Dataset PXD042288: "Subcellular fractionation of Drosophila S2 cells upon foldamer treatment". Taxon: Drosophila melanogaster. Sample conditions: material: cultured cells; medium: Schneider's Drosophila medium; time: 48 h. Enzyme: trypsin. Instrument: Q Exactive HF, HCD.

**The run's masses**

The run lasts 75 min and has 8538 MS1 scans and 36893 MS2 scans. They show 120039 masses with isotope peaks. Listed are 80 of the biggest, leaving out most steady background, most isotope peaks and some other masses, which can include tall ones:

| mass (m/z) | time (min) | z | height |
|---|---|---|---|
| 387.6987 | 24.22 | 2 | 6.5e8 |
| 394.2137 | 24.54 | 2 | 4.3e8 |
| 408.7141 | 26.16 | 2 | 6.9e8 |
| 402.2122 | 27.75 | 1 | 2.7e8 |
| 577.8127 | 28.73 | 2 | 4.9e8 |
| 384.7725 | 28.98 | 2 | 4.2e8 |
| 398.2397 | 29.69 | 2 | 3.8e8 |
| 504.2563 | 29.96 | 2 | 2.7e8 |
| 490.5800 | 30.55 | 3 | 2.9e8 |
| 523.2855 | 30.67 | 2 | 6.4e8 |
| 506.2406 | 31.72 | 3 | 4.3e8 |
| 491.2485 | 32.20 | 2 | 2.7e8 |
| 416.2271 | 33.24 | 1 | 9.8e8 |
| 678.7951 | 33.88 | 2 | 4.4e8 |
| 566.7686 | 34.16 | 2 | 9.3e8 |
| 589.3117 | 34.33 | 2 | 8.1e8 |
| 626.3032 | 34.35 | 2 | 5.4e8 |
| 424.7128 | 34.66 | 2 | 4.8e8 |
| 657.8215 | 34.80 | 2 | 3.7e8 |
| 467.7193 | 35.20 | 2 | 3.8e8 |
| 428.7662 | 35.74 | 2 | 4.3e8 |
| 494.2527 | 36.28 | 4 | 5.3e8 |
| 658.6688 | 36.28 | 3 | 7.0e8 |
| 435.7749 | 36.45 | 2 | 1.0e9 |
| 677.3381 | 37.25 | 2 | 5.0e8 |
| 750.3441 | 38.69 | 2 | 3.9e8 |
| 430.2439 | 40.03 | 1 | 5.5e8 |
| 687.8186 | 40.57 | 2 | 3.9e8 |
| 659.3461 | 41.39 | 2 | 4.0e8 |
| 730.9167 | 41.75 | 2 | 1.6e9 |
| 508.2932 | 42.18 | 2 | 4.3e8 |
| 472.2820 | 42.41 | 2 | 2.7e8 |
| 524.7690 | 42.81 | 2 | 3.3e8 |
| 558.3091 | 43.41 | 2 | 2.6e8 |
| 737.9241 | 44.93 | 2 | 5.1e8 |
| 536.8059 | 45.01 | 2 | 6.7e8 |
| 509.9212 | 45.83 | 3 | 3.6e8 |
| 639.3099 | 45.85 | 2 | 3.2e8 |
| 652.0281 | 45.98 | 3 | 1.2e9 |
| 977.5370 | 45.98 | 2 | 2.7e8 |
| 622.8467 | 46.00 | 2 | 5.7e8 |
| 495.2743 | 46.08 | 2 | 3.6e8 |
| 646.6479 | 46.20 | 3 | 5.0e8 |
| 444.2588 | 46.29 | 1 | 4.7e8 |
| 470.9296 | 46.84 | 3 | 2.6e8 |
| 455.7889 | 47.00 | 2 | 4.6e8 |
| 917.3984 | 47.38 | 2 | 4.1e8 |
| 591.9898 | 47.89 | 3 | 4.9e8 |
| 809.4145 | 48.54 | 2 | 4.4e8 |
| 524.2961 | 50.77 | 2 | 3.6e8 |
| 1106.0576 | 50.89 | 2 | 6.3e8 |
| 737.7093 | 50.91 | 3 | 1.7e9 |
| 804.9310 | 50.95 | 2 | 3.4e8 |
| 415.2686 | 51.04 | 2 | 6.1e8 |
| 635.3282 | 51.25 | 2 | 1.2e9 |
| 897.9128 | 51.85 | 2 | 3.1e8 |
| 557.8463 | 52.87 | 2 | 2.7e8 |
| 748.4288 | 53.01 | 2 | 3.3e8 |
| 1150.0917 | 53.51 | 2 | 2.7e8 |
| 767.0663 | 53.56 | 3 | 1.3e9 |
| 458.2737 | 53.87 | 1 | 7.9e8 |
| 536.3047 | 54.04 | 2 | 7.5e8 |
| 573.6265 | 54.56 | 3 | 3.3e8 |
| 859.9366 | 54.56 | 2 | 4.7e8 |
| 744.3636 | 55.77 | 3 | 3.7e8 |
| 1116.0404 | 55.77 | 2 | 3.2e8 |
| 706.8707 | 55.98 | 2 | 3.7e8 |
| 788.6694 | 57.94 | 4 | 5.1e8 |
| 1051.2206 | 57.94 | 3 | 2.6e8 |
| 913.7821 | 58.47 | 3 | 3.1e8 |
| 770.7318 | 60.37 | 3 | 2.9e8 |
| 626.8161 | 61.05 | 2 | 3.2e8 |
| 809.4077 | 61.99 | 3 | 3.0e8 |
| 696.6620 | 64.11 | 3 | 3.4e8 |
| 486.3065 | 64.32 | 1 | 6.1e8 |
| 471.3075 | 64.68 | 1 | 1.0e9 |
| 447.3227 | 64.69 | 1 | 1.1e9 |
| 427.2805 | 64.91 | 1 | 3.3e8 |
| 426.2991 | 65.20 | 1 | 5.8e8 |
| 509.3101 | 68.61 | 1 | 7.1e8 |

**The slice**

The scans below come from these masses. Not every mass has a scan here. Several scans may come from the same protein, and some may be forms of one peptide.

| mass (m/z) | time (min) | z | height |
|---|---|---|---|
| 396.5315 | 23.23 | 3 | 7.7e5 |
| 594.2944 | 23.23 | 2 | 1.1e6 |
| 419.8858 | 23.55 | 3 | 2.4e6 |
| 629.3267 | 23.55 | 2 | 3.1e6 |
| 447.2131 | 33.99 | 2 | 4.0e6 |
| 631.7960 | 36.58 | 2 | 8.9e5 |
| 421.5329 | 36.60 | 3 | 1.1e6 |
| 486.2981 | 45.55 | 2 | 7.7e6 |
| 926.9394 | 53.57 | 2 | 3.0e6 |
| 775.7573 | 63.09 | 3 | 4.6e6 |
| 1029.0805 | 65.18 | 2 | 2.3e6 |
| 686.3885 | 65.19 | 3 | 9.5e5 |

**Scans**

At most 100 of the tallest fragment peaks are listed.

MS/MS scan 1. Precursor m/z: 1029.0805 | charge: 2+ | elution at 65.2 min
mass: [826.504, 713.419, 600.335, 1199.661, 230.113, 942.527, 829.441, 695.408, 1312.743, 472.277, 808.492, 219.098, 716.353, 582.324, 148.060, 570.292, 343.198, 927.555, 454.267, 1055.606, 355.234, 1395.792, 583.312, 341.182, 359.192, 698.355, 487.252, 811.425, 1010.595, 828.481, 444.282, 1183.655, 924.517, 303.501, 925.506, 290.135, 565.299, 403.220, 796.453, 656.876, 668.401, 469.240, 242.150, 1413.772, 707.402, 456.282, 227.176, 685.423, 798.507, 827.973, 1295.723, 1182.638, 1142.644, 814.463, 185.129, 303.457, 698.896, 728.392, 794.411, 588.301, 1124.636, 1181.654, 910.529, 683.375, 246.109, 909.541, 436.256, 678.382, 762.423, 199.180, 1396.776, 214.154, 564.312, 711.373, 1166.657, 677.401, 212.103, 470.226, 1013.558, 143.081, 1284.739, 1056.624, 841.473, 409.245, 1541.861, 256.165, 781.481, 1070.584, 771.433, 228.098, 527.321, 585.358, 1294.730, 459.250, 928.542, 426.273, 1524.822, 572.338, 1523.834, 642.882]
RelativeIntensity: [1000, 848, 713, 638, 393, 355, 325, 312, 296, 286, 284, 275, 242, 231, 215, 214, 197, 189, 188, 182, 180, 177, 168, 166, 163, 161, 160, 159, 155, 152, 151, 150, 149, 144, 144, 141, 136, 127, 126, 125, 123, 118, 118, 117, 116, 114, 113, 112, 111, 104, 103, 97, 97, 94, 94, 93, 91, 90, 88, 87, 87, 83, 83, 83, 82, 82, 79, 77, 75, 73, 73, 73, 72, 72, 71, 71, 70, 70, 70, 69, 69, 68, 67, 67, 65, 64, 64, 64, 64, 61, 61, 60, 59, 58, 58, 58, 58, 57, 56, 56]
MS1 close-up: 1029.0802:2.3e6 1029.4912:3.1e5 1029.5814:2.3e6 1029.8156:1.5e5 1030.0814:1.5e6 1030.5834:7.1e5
Best hit: TGSLLQLITTNGITQLIAAE
Probability: 99%
Protein: Dihydropteridine reductase (Dhpr, Q9VSU6)
Peaks accounted for:
826.50 → b8+
713.42 → b7+
600.34 → b6+
1199.66 → b12+
230.11 → TQ internal
695.41 → b7-H2O+
1312.74 → b13+
472.28 → b5+
808.49 → b8-H2O+
219.10 → y2+
582.32 → b6-H2O+
148.06 → y1+
343.20 → ITQ internal
927.56 → b9+
454.27 → b5-H2O+
355.23 → LLQ internal
1395.79 → b14-H2O+
583.31 → b6-NH3+
341.18 → b4-H2O+
359.19 → b4+
1010.60 → b10-H2O+
444.28 → a5+
290.14 → y3+
403.22 → y4+
242.15 → LQ internal
456.28 → QLIT internal
227.18 → LL internal
685.42 → a7+
798.51 → a8+
1295.72 → b13-NH3+
1182.64 → b12-NH3+
1142.64 → b11+
185.13 → IA internal
1124.64 → b11-H2O+
1181.65 → b12-H2O+
910.53 → b9-NH3+
246.11 → b3+
909.54 → b9-H2O+
199.18 → LL-CO internal
1396.78 → b14-NH3+
214.15 → LQ-CO internal
212.10 → TQ-H2O internal
143.08 → AA internal
841.47 → y8-NH3+
1541.86 → b15+
256.17 → IAA internal
228.10 → b3-H2O+
1294.73 → b13-H2O+
426.27 → QLIA internal
1524.82 → b15-NH3+
572.34 → a6+
1523.83 → b15-H2O+

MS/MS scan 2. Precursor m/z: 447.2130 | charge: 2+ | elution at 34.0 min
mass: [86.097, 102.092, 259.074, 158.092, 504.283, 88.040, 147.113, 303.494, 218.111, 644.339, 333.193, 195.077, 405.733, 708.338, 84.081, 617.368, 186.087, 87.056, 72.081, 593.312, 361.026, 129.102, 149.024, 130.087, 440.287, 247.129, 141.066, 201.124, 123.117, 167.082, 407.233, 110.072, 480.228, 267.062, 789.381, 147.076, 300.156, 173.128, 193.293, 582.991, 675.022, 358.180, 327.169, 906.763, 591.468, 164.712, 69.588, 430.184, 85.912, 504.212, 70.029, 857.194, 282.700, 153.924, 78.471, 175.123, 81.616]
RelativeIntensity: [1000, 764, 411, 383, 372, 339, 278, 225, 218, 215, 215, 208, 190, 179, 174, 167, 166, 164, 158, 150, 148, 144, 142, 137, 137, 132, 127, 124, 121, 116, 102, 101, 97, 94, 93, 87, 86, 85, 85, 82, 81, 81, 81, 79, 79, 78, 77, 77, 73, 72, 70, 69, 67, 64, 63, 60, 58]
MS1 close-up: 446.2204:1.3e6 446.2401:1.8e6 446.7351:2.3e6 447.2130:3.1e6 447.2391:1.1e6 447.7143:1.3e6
Best hit: NADLM[+15.9949]WK
Probability: 99%
Protein: Dihydropteridine reductase (Dhpr, Q9VSU6)
Peaks accounted for:
86.10 → immonium L/I
158.09 → a2+
88.04 → immonium D
147.11 → y1+
644.34 → y5-CH4SO+
333.19 → y2+
708.34 → y5+
84.08 → immonium K-NH3
186.09 → b2+
87.06 → a1+
593.31 → y4+
129.10 → y1-H2O+
130.09 → y1-NH3+
480.23 → y3+
300.16 → ADL internal

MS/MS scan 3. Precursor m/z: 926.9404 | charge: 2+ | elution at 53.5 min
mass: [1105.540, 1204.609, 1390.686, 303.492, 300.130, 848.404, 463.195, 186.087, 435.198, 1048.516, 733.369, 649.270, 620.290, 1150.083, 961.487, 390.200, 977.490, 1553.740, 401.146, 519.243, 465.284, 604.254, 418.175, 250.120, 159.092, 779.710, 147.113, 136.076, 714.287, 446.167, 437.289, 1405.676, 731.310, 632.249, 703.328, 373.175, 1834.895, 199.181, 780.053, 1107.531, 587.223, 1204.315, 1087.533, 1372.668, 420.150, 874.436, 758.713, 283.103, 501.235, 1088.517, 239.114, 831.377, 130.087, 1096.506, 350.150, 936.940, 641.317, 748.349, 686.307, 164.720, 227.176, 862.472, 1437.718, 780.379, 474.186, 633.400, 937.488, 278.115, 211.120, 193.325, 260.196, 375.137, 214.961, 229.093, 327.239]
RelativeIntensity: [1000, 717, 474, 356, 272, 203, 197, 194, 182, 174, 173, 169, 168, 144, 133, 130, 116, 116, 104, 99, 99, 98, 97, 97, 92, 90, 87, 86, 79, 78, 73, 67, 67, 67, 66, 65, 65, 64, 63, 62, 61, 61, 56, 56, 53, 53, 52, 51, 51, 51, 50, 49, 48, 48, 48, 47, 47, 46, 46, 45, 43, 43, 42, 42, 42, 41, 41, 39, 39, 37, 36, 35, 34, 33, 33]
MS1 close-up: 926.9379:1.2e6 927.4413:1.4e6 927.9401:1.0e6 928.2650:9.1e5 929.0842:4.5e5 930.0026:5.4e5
Best hit: ANNYWVGSIDLTENEK
Probability: 99%
Protein: Dihydropteridine reductase (Dhpr, Q9VSU6)
Peaks accounted for:
1105.54 → y10+
1204.61 → y11+
1390.69 → y12+
300.13 → b3+
848.40 → y7+
463.20 → b4+
186.09 → b2+
435.20 → a4+
1048.52 → y9+
733.37 → y6+
649.27 → b5+
620.29 → y5+
961.49 → y8+
390.20 → y3+
1553.74 → y13+
519.24 → y4+
250.12 → NY-CO internal
159.09 → immonium W
147.11 → y1+
136.08 → immonium Y
446.17 → b4-NH3+
731.31 → b6-NH3+
632.25 → b5-NH3+
373.18 → y3-NH3+
1087.53 → y10-H2O+
1372.67 → y12-H2O+
283.10 → b3-NH3+
501.24 → y4-H2O+
1088.52 → y10-NH3+
831.38 → y7-NH3+
130.09 → y1-NH3+
350.15 → YW internal
748.35 → b6+
474.19 → TENE internal
278.12 → NY internal
229.09 → NN internal

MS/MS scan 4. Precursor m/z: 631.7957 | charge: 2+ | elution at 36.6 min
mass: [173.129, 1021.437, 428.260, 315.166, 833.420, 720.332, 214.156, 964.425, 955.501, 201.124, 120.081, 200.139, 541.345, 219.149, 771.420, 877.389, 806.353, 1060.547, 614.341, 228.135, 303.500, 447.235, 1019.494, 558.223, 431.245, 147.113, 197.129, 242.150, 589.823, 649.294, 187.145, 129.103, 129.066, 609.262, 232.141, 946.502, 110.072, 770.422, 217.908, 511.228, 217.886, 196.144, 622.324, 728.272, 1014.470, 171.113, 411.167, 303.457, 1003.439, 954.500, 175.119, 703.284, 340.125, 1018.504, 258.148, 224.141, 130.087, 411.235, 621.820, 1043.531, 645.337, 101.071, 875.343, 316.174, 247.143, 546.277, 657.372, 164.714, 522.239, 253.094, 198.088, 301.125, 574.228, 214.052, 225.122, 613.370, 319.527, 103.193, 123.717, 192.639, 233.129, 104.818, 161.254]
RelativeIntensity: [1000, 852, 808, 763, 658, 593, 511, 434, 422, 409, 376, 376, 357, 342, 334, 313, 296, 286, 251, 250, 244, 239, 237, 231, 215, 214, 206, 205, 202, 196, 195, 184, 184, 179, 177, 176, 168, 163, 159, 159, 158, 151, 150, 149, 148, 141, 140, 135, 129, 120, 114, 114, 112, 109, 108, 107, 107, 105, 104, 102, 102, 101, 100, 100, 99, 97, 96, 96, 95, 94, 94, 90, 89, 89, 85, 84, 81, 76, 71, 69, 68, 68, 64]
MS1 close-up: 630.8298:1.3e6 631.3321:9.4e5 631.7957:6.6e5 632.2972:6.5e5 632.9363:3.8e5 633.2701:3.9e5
Best hit: GALGSAC[+58.0055]VDHFK
Probability: 90%
Protein: Dihydropteridine reductase (Dhpr, Q9VSU6)
Peaks accounted for:
1021.44 → y9+
214.16 → a3+
964.43 → y8+
120.08 → immonium F
877.39 → y7+
806.35 → y6+
431.25 → y3+
147.11 → y1+
242.15 → b3+
129.10 → y1-H2O+
129.07 → b2+
110.07 → immonium H
511.23 → y9++
1003.44 → y9-H2O+
258.15 → LGS internal
224.14 → b3-H2O+
130.09 → y1-NH3+
645.34 → y5+
101.07 → a2+
546.28 → y4+

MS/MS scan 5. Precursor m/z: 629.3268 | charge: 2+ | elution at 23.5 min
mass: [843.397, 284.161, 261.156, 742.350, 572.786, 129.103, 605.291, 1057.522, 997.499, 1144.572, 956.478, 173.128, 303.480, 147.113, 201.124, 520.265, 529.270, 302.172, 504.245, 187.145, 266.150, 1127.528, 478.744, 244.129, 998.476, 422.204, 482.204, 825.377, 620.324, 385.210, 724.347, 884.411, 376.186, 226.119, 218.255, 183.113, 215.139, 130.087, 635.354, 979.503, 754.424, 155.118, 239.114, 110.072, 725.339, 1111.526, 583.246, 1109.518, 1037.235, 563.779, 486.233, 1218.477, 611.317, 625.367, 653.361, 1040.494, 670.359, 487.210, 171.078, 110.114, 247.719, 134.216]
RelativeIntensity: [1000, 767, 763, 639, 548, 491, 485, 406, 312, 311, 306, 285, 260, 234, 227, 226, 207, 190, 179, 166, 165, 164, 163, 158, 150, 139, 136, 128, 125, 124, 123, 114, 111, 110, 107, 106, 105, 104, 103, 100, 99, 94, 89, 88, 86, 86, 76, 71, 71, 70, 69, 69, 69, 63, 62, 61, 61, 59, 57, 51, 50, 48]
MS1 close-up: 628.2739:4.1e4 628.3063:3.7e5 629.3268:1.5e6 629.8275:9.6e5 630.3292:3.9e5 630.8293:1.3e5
Best hit: ISTLTHTQDNK
Probability: 99%
Protein: Protein transport protein Sec31A (Sec31, A1Z7J7)
Peaks accounted for:
843.40 → y7+
284.16 → b3-H2O+
261.16 → y2+
742.35 → y6+
572.79 → y10++
129.10 → y1-H2O+
605.29 → y5+
1057.52 → y9+
997.50 → b9+
1144.57 → y10+
956.48 → y8+
173.13 → a2+
147.11 → y1+
201.12 → b2+
520.27 → y9-H2O++
529.27 → y9++
302.17 → b3+
504.25 → y4+
187.15 → TL-CO internal
1127.53 → y10-NH3+
478.74 → y8++
244.13 → y2-NH3+
422.20 → y7++
482.20 → HTQD internal
825.38 → y7-H2O+
620.32 → p-H2O++
724.35 → y6-H2O+
376.19 → y3+
183.11 → b2-H2O+
215.14 → TL internal
130.09 → y1-NH3+
635.35 → b6-H2O+
239.11 → TH internal
110.07 → immonium H
1111.53 → b10+
563.78 → y10-H2O++
486.23 → y4-H2O+
625.37 → a6+
653.36 → b6+
1040.49 → y9-NH3+
487.21 → y4-NH3+

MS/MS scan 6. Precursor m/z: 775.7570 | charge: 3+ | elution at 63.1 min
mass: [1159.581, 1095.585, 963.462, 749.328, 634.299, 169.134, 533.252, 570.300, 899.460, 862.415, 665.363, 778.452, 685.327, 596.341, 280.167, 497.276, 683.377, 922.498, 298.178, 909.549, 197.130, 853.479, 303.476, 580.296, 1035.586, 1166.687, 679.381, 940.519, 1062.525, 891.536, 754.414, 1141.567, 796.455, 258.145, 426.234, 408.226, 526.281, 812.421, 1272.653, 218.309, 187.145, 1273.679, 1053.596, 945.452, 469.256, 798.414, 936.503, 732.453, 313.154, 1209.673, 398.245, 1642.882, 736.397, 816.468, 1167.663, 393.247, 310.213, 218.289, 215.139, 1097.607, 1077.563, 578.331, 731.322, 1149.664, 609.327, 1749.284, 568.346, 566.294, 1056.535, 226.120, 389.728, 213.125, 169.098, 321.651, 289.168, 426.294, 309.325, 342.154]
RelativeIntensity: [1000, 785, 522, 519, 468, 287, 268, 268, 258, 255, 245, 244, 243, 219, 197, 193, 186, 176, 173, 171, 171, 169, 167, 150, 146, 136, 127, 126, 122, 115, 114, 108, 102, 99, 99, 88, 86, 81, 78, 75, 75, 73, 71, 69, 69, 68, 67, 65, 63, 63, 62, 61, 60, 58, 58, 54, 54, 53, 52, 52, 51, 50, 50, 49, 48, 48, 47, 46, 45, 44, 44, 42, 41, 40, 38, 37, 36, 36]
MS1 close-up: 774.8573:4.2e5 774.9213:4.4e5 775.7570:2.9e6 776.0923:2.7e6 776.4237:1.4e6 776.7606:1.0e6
Best hit: SGLPAGSLAVSILPVTLDTPM[+15.9949]NR
Probability: 99%
Protein: Dihydropteridine reductase (Dhpr, Q9VSU6)
Peaks accounted for:
1159.58 → y10+
1095.59 → y10-CH4SO+
963.46 → y8+
749.33 → y6+
634.30 → y5+
169.13 → PV-CO internal
533.25 → y4+
570.30 → y5-CH4SO+
899.46 → y8-CH4SO+
862.42 → y7+
665.36 → b8-H2O+
685.33 → y6-CH4SO+
280.17 → PVT-H2O internal
497.28 → PAGSLA internal
683.38 → b8+
922.50 → b11-H2O+
298.18 → PVT internal
197.13 → PV internal
853.48 → b10+
580.30 → y10++
1035.59 → b12-H2O+
1166.69 → b13+
940.52 → b11+
1062.53 → y9+
754.41 → b9+
1141.57 → y10-H2O+
258.15 → b3+
426.23 → b5+
408.23 → b5-H2O+
1272.65 → y11+
187.15 → TL-CO internal
1053.60 → b12+
945.45 → y8-H2O+
469.26 → y4-CH4SO+
798.41 → y7-CH4SO+
313.15 → PAGS internal
398.25 → a5+
1642.88 → y15+
736.40 → b9-H2O+
310.21 → LPV internal
215.14 → TL internal
731.32 → y6-H2O+
226.12 → PAG internal
169.10 → PA internal
289.17 → y2+

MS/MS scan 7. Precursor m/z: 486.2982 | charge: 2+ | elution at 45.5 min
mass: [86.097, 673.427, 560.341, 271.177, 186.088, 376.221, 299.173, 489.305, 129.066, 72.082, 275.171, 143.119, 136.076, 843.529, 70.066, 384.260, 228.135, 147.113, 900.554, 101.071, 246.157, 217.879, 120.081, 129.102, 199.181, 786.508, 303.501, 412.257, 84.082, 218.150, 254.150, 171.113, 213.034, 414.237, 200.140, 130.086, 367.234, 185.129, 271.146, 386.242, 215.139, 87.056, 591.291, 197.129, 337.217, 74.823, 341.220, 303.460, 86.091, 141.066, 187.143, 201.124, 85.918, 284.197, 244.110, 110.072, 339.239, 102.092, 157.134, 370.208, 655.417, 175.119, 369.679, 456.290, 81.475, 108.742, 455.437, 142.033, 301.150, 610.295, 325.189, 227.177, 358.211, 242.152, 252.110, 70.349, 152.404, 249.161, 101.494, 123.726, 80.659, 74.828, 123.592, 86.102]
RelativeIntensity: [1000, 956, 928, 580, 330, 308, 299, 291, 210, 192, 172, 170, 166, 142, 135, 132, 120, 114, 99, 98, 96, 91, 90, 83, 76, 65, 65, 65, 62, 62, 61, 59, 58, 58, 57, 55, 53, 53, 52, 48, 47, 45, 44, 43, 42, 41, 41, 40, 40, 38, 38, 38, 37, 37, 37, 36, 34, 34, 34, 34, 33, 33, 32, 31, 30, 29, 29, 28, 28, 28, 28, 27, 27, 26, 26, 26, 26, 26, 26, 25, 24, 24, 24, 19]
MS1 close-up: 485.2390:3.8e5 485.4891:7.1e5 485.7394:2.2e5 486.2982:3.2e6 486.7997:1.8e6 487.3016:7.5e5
Best hit: AGGLLALTGAK
Probability: 99%
Protein: Dihydropteridine reductase (Dhpr, Q9VSU6)
Peaks accounted for:
86.10 → immonium L/I
673.43 → y7+
560.34 → y6+
271.18 → a4+
186.09 → b3+
376.22 → y4+
299.17 → b4+
489.31 → y5+
129.07 → b2+
275.17 → y3+
143.12 → GL-CO internal
843.53 → y9+
384.26 → a5+
228.14 → GGL internal
147.11 → y1+
900.55 → y10+
101.07 → a2+
129.10 → y1-H2O+
199.18 → LL-CO internal
786.51 → y8+
412.26 → b5+
84.08 → immonium K-NH3
218.15 → y2+
171.11 → GL internal
200.14 → y2-H2O+
130.09 → y1-NH3+
185.13 → LA internal
215.14 → LT internal
197.13 → LT-H2O internal
337.22 → y7++
341.22 → GGLL internal
187.14 → LT-CO internal
201.12 → y2-NH3+
284.20 → GLL internal
157.13 → LA-CO internal
655.42 → y7-H2O+
227.18 → LL internal
358.21 → y4-H2O+

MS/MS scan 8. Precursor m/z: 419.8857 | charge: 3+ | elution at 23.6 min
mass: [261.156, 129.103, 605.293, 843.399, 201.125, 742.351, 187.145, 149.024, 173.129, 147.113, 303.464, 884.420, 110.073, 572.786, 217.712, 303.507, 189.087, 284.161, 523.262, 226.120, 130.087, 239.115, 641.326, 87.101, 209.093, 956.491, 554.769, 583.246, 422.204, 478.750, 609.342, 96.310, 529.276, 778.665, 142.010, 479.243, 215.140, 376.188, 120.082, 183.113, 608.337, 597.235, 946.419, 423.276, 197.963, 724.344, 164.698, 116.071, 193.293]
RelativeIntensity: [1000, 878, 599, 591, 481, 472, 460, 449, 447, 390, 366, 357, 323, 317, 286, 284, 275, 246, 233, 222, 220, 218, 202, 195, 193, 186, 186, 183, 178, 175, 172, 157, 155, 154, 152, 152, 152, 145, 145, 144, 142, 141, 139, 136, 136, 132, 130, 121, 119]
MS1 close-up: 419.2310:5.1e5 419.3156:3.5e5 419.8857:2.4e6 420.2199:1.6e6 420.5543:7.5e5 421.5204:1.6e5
Same neutral mass as scan 5, in a different charge state and at about the same time. Recurring here: that scan's y5+, y6+, y7+, y7++, y8+, y8++, y9++ and y10++.
Best hit: ISTLTHTQDNK
Probability: 99%
Protein: Protein transport protein Sec31A (Sec31, A1Z7J7)
Peaks accounted for:
261.16 → y2+
129.10 → y1-H2O+
605.29 → y5+
843.40 → y7+
201.13 → b2+
742.35 → y6+
187.15 → TL-CO internal
173.13 → a2+
147.11 → y1+
110.07 → immonium H
572.79 → y10++
189.09 → ST internal
284.16 → b3-H2O+
130.09 → y1-NH3+
239.12 → TH internal
956.49 → y8+
422.20 → y7++
478.75 → y8++
529.28 → y9++
215.14 → TL internal
376.19 → y3+
183.11 → b2-H2O+
724.34 → y6-H2O+

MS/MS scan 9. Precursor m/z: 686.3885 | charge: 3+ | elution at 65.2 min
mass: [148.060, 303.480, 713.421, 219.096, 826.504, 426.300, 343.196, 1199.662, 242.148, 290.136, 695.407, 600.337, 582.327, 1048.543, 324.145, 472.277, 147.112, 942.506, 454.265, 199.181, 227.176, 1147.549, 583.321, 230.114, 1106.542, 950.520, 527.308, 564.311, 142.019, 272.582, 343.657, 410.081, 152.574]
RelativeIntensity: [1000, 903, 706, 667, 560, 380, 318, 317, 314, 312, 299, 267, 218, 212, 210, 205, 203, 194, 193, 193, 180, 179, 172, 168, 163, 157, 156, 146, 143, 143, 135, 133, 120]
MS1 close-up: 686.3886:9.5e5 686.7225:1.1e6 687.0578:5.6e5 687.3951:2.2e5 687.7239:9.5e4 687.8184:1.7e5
The same neutral mass as scan 1, in a different charge state and at about the same time. Recurring here: scan 1's b5+, b6+, b7+, b8+, b12+, y1+, y2+ and y3+.
Best hit: TGSLLQLITTNGITQLIAAE
Probability: 90%
Protein: Dihydropteridine reductase (Dhpr, Q9VSU6)
Peaks accounted for:
148.06 → y1+
713.42 → b7+
219.10 → y2+
826.50 → b8+
343.20 → ITQ internal
1199.66 → b12+
242.15 → LQ internal
290.14 → y3+
695.41 → b7-H2O+
600.34 → b6+
582.33 → b6-H2O+
472.28 → b5+
454.27 → b5-H2O+
199.18 → LL-CO internal
227.18 → LL internal
230.11 → TQ internal

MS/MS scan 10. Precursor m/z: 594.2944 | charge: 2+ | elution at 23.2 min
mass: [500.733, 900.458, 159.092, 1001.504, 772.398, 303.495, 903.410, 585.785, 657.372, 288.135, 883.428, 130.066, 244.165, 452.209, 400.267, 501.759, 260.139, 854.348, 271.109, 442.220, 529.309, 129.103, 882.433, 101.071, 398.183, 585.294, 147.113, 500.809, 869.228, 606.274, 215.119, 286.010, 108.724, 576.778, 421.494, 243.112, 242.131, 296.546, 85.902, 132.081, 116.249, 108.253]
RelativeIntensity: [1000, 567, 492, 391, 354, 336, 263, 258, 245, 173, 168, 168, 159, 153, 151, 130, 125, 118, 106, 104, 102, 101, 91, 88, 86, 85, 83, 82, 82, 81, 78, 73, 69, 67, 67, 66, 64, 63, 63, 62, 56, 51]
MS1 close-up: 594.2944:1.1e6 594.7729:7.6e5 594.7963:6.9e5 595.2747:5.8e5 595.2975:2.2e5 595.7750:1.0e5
Best hit: WTQDQERPK
Probability: 99%
Protein: Dihydropteridine reductase (Dhpr, Q9VSU6)
Peaks accounted for:
900.46 → y7+
159.09 → immonium W
1001.50 → y8+
772.40 → y6+
585.79 → p-NH3++
657.37 → y5+
288.14 → b2+
883.43 → y7-NH3+
244.17 → y2+
400.27 → y3+
260.14 → a2+
442.22 → y7-NH3++
529.31 → y4+
129.10 → y1-H2O+
882.43 → y7-H2O+
101.07 → immonium Q
398.18 → b3-H2O+
585.29 → p-H2O++
147.11 → y1+

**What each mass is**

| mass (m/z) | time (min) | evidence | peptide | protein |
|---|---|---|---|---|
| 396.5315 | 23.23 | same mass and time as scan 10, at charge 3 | WTQDQERPK | Dhpr |
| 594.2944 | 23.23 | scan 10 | WTQDQERPK | Dhpr |
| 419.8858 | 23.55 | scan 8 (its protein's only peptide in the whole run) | ISTLTHTQDNK | Sec31 (rests on one peptide) |
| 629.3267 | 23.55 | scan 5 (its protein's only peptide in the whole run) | ISTLTHTQDNK | Sec31 (rests on one peptide) |
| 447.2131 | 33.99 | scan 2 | NADLM[+15.9949]WK | Dhpr |
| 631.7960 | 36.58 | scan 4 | GALGSAC[+58.0055]VDHFK | Dhpr |
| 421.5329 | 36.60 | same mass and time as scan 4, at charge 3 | GALGSAC[+58.0055]VDHFK | Dhpr |
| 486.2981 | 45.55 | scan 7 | AGGLLALTGAK | Dhpr |
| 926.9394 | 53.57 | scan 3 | ANNYWVGSIDLTENEK | Dhpr |
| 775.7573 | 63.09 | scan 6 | SGLPAGSLAVSILPVTLDTPM[+15.9949]NR | Dhpr |
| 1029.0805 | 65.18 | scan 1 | TGSLLQLITTNGITQLIAAE | Dhpr |
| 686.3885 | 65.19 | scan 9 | TGSLLQLITTNGITQLIAAE | Dhpr |

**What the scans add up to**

- Scans 1, 2, 3, 4, 6, 7, 9 and 10: 7 peptides of Dihydropteridine reductase (Dhpr, Q9VSU6). These scans cover residues 13-40, 95-101, 120-130, 161-183 and 207-235 of its 235 residues.